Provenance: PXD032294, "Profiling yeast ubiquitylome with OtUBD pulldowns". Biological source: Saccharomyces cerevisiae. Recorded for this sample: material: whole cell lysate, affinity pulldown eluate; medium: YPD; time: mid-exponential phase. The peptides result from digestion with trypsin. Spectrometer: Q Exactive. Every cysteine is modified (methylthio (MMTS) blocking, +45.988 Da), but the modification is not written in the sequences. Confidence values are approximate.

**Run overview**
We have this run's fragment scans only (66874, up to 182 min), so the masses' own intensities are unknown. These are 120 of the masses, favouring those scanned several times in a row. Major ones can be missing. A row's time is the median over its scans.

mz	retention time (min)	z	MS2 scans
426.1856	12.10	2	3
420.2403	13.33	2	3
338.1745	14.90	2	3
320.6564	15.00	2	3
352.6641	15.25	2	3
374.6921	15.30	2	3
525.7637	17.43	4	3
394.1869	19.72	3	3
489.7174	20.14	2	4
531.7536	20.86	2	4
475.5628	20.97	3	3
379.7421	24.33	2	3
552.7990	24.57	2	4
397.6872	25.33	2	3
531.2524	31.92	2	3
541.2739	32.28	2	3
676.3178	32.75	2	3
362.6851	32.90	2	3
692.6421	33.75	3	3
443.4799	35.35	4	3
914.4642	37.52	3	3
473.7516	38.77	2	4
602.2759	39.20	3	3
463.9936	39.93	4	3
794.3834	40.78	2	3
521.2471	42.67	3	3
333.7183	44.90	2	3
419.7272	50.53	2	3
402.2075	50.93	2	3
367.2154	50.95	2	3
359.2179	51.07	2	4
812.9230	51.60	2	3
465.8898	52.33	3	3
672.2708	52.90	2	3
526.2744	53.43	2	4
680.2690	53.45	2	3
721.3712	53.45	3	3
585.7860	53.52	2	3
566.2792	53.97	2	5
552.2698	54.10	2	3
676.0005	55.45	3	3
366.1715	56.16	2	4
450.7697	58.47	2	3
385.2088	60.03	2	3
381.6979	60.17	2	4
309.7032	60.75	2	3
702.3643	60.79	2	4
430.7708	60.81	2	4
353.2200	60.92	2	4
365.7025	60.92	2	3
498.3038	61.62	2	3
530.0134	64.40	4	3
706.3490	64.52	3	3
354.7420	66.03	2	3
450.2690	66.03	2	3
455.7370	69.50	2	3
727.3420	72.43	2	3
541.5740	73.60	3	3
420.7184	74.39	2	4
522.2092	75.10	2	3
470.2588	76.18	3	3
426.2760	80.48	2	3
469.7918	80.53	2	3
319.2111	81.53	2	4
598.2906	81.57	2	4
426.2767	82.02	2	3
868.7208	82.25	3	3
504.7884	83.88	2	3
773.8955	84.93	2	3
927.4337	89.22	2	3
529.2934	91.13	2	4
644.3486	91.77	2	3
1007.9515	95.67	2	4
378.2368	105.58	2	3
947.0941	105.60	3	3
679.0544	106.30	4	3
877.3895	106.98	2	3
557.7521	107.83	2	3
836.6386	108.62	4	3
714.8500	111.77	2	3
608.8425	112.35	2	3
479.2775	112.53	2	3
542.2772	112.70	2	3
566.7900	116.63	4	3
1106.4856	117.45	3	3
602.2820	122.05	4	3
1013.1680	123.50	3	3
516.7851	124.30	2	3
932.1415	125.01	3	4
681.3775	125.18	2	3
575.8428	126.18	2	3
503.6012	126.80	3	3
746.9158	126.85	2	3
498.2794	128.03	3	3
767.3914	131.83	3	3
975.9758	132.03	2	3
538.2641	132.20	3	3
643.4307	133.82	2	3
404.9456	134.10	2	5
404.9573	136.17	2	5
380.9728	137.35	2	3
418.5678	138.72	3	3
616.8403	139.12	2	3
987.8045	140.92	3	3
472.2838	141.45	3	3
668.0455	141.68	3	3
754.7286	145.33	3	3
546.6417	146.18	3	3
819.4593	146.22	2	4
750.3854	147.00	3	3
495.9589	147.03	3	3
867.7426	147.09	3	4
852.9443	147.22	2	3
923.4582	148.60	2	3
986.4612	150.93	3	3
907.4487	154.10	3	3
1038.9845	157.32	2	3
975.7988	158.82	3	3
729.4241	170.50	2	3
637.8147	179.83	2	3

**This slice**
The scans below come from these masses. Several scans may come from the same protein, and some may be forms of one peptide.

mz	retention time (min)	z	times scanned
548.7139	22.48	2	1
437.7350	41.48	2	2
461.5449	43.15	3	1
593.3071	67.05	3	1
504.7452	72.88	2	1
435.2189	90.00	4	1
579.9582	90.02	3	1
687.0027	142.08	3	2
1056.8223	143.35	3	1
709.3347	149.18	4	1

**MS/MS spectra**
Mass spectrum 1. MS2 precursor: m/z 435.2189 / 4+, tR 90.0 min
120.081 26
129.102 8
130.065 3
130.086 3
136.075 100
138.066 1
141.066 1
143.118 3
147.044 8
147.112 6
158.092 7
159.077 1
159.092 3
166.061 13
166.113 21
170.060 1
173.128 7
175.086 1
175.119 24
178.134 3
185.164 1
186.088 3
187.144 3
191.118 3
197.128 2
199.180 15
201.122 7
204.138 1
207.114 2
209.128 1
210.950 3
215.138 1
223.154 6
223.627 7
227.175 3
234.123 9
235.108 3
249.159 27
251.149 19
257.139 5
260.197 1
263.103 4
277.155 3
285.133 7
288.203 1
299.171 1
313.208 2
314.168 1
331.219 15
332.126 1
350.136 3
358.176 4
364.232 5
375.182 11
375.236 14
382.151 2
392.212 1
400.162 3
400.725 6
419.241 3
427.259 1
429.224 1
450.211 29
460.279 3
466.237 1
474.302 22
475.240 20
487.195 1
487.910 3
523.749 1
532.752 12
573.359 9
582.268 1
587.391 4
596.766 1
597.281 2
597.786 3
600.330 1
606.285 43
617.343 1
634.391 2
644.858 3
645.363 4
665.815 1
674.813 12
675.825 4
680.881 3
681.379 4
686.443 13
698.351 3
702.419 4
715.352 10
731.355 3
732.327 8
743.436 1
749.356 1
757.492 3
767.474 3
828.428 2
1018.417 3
Sequence: YIIHFDSISSEDRR (prob. 99%)
Source protein: Long-chain-fatty-acid--CoA ligase 1 (FAA1, P30624)
Fragment matches:
Y immonium 136.08
y10++ 606.29
y11+++ 450.21
a2 249.16
F immonium 120.08
y1 175.12
y2++ 166.11
y8++ 475.24
int. IH 251.15
int. II-CO 199.18
y2 331.22
y11++ 674.81
y9++ 532.75
y6++ 375.18
y6-NH3 732.33
y1-NH3 158.09
int. SI-CO 173.13
y3++ 223.63
int. HF 285.13
int. SI 201.12
int. IH-CO 223.15
int. HF-CO 257.14
int. IIH 364.23
int. FD 263.10
int. HFD 400.16
int. FD-CO 235.11
int. II 227.18
int. FDS 350.14
y12++ 731.36
y12+++ 487.91
b2 277.16
y10-H2O++ 597.28
y2-H2O 313.21
y6 749.36
int. HFDS 487.20
y8-H2O++ 466.24
y11-H2O++ 665.82
int. FDS-H2O 332.13
y9-H2O++ 523.75
y3-NH3 429.22

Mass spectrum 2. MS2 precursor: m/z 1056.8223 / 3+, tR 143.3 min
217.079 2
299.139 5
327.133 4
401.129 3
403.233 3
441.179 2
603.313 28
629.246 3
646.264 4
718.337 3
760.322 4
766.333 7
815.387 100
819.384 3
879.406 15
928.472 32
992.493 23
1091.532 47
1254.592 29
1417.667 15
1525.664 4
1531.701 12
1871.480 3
Sequence: TKDEEYLISDDTNLNYYYLPDAELDR (prob. 90%)
Source protein: Decapping nuclease RAI1 (RAI1, P53063)
Fragment matches:
y7 815.39
y9 1091.53
y8 928.47
y10 1254.59
y5 603.31
b8 992.49
y11 1417.67
b7 879.41
y12 1531.70
b6 766.33
int. YY-CO 299.14
y25-NH3++ 1525.66
int. YY 327.13
b14++ 819.38
y3 403.23
y6 718.34
int. NYY 441.18

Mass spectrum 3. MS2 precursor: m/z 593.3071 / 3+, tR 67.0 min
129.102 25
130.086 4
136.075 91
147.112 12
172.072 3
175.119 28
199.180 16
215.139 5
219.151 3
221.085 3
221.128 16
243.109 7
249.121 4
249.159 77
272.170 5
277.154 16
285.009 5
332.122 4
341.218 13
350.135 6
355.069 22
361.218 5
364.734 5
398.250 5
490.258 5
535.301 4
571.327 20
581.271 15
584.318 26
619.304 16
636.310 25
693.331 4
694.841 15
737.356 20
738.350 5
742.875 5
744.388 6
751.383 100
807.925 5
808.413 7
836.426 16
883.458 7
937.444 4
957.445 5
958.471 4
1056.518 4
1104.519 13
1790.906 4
Sequence: YILQRPTATDEESVR (prob. 99%)
Source protein: Cop9 signalosome complex subunit 12 (CSN12, P47130)
Fragment matches:
y13++ 751.38
Y immonium 136.08
a2 249.16
y1 175.12
b11-NH3++ 636.31
y5 619.30
b2 277.15
y12++ 694.84
y10 1104.52
int. LQR 398.25
y13-NH3++ 742.88
y4 490.26
y3 361.22
y14++ 807.93

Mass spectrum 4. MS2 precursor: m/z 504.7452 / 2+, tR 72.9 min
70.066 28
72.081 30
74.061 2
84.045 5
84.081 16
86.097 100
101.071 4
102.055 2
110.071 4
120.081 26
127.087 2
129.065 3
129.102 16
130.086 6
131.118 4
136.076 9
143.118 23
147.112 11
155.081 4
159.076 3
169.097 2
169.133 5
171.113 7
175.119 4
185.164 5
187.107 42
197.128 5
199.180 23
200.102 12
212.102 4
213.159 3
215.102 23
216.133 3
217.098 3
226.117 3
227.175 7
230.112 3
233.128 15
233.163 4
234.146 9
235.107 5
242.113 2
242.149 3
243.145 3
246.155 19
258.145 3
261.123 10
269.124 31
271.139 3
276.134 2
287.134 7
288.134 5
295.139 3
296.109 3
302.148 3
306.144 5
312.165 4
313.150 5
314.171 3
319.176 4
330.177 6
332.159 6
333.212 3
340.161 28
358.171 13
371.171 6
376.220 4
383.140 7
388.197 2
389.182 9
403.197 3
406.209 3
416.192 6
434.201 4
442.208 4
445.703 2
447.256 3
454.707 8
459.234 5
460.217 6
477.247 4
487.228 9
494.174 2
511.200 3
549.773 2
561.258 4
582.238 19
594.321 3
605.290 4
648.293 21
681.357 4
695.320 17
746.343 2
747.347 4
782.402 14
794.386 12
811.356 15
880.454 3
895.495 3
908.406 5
Sequence: DVVLAQSCK (prob. 99%)
Source protein: Translation initiation factor eIF2B subunit epsilon (GCD6, P32501)
Fragment matches:
L/I immonium 86.10
a2 187.11
int. AQS-H2O 269.12
V immonium 72.08
b2 215.10
y5 582.24
y6 695.32
K-NH3 immonium 84.08
y1-H2O 129.10
y7 794.39
y1 147.11
y7-NH3++ 389.18
int. AQS 287.13
y3 383.14
y1-NH3 130.09
Q-NH3 immonium 84.05
Q immonium 101.07
b3 314.17
y4 511.20
y2 296.11
y4-NH3 494.17

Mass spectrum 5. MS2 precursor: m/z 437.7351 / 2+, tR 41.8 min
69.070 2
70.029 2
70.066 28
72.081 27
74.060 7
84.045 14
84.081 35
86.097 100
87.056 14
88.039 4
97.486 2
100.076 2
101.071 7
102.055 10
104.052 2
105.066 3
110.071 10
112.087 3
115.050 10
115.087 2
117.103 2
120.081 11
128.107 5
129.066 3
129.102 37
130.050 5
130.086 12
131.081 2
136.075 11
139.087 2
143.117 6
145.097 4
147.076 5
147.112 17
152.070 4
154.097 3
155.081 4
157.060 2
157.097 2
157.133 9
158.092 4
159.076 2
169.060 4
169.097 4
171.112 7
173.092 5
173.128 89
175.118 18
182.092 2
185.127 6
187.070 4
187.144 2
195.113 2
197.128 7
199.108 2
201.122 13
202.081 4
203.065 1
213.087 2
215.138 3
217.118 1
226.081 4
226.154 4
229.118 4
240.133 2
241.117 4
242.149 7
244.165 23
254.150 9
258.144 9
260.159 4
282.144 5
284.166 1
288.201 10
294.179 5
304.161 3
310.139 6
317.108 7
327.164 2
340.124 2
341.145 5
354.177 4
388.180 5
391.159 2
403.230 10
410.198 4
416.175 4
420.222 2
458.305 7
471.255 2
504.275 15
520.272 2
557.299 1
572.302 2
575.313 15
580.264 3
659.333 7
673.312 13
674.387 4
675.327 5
Sequence: EGIATVER (prob. 99%)
Source protein: Translation initiation factor eIF2B subunit epsilon (GCD6, P32501)
Fragment matches:
L/I immonium 86.10
V immonium 72.08
y1 175.12
y5 575.31
y4 504.28
E-H2O immonium 84.05
y3 403.23
a1 102.06
int. GIA 242.15
T immonium 74.06
b3-H2O 282.14
b2 187.07
b2-H2O 169.06
y1-NH3 158.09
R-NH3 immonium 112.09
y2 304.16
a2 159.08
y5-H2O 557.30

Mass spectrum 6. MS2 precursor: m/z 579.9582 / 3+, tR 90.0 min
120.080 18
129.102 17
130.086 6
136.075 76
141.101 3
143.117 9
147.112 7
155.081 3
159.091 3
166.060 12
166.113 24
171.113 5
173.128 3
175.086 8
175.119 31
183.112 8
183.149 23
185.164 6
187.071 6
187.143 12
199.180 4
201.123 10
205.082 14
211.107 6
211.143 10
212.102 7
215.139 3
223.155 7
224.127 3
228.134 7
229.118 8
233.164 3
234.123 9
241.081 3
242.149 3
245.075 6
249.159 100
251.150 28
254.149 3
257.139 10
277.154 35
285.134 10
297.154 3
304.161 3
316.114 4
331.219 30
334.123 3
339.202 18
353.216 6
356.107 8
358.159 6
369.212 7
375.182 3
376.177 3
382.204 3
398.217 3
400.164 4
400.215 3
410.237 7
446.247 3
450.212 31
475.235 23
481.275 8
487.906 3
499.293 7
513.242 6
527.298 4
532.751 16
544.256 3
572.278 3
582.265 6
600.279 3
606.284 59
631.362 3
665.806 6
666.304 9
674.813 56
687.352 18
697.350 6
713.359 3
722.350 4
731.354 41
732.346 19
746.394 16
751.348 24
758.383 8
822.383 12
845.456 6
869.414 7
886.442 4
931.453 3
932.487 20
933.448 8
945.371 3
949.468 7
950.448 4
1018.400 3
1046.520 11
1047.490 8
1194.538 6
Same neutral mass as scan 1, at another charge and at about the same time. The peaks in common include scan 1's y6++, y8++, y9++, y10++, y11++, y11+++, y12++ and y12+++.
Sequence: YIIHFDSISSEDRR (prob. 99%)
Source protein: Long-chain-fatty-acid--CoA ligase 1 (FAA1, P30624)
Fragment matches:
a2 249.16
Y immonium 136.08
y10++ 606.28
y11++ 674.81
y12++ 731.35
b2 277.15
y11+++ 450.21
y1 175.12
y2 331.22
int. IH 251.15
y2++ 166.11
y8++ 475.24
F immonium 120.08
y9++ 532.75
int. HF 285.13
int. HF-CO 257.14
int. SI 201.12
y11-NH3++ 666.30
int. SI-H2O 183.11
int. IH-CO 223.16
y8 949.47
y11-H2O++ 665.81
int. IHFD 513.24
y10-NH3 1194.54
int. ED 245.08
y12-H2O++ 722.35
b4 527.30
y12+++ 487.91
y6++ 375.18
y3 446.25
int. IHF 398.22
y8-H2O 931.45
int. SI-CO 173.13

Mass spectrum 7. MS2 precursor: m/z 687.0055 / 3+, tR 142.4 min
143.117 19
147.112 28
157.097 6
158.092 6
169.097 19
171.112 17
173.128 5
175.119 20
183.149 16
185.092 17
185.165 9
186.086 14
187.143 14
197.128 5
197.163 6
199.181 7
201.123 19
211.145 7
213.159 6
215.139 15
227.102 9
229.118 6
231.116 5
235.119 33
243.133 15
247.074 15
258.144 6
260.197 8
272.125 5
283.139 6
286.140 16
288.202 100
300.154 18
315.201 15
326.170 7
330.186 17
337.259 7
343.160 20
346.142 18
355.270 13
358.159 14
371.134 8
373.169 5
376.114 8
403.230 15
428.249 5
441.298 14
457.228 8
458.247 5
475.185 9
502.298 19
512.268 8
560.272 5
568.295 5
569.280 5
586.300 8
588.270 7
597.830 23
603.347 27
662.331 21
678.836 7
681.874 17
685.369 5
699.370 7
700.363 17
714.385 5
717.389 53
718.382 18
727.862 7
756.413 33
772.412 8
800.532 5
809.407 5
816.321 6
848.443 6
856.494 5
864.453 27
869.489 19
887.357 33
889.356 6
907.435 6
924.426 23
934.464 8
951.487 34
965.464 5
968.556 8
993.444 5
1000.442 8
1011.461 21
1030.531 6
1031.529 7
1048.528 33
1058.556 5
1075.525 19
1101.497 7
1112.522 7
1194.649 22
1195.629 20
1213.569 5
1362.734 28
Sequence: KLISCAFDSPSFNTVDLR (prob. 99%)
Source protein: Decapping nuclease RAI1 (RAI1, P53063)
Fragment matches:
y2 288.20
y6 717.39
y8 951.49
y9 1048.53
y7 864.45
y5 603.35
b8 924.43
b9 1011.46
b6 662.33
y1 175.12
y4 502.30
y6-NH3 700.36
y3 403.23
b3 355.27
y8-NH3 934.46
y9-NH3 1031.53
b3-H2O 337.26
y6-H2O 699.37
y9-H2O 1030.53
y1-NH3 158.09
y10++ 568.30
int. SPS 272.13
b9-H2O 993.44
b7 809.41

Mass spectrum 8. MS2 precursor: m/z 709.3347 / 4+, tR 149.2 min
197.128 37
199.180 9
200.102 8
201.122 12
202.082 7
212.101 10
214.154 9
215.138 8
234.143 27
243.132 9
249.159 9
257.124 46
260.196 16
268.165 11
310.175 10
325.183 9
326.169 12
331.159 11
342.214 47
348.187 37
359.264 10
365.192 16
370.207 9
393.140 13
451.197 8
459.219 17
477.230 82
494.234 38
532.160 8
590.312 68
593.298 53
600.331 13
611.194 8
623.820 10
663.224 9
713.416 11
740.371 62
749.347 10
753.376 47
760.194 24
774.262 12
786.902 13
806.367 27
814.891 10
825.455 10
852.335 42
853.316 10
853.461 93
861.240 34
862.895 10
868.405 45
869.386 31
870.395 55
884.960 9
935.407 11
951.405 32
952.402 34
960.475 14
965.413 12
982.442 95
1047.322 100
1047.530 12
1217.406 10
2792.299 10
Sequence: AGVHEVFLICSSHANQINDYIENSK (prob. 99%)
Source protein: Translation initiation factor eIF2B subunit epsilon (GCD6, P32501)
Fragment matches:
y8 982.44
b8 853.46
y4 477.23
y5 590.31
b7 740.37
b16++ 870.40
b6 593.30
y6 753.38
y7 868.41
b5 494.23
y3 348.19
b15++ 806.37
y2 234.14
y4-H2O 459.22
b4 365.19
int. NDY 393.14
y8-NH3 965.41
y3-NH3 331.16
a8 825.46
b14++ 749.35
int. IE 243.13
int. IE-CO 215.14
int. NS 202.08

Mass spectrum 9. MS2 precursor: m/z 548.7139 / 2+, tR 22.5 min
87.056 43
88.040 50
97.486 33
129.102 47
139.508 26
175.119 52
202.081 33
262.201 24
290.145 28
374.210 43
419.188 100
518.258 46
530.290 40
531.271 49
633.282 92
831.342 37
Sequence: NSDM[Oxidation]DVEDR (prob. 99%)
Source protein: Translation initiation factor eIF2B subunit epsilon (GCD6, P32501)
Fragment matches:
y3 419.19
y5 633.28
y1 175.12
D immonium 88.04
y4 518.26
a1 87.06
y7-CH4SO 831.34
b2 202.08
y2 290.15

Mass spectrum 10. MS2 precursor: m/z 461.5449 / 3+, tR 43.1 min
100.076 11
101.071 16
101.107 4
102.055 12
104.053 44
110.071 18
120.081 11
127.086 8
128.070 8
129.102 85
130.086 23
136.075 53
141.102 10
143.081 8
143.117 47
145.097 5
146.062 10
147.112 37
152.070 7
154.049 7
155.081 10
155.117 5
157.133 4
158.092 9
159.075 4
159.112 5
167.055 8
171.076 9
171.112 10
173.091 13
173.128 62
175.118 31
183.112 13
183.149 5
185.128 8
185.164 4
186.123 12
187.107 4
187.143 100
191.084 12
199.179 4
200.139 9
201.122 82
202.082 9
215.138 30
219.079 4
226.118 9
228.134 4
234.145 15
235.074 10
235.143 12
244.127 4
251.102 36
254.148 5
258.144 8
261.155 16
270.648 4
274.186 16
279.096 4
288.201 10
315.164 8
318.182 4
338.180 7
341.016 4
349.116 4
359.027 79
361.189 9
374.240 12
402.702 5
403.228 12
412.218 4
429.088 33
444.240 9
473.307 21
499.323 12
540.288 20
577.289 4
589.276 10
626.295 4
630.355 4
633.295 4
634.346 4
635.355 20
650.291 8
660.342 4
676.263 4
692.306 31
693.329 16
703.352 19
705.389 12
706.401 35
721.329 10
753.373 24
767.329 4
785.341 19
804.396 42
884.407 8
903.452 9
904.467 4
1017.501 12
Sequence: MSM[Oxidation]NVTYHEVR (prob. 90%) or M[Oxidation]SMNVTYHEVR (prob. 5%)
These differ only in where the modification sits.
Source protein: Translation initiation factor eIF2B subunit epsilon (GCD6, P32501)
Fragment matches (best match):
Y immonium 136.08
M immonium 104.05
y6 804.40
y1 175.12
y4 540.29
y5 703.35
H immonium 110.07
y2 274.19
y8 1017.50
y3 403.23
a2 191.08
E immonium 102.06
y1-NH3 158.09
y6++ 402.70
b2 219.08
y4++ 270.65
y10++ 626.30

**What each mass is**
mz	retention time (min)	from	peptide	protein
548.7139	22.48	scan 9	NSDM[Oxidation]DVEDR	GCD6
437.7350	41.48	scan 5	EGIATVER	GCD6
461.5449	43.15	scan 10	MSM[Oxidation]NVTYHEVR (site uncertain)	GCD6
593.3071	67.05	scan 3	YILQRPTATDEESVR	CSN12
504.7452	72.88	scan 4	DVVLAQSCK	GCD6
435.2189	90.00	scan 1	YIIHFDSISSEDRR	FAA1
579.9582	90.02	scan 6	YIIHFDSISSEDRR	FAA1
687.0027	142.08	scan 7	KLISCAFDSPSFNTVDLR	RAI1
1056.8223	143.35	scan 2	TKDEEYLISDDTNLNYYYLPDAELDR	RAI1
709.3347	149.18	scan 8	AGVHEVFLICSSHANQINDYIENSK	GCD6

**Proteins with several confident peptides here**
- Scans 2 and 7: 2 peptides of Decapping nuclease RAI1 (RAI1, P53063). These scans cover residues 30-55 and 110-127 of its 387 residues.
- Scans 4, 5, 8, 9 and 10: 5 peptides of Translation initiation factor eIF2B subunit epsilon (GCD6, P32501). These scans cover residues 18-26, 70-94, 330-338, 548-555 and 575-585 of its 712 residues.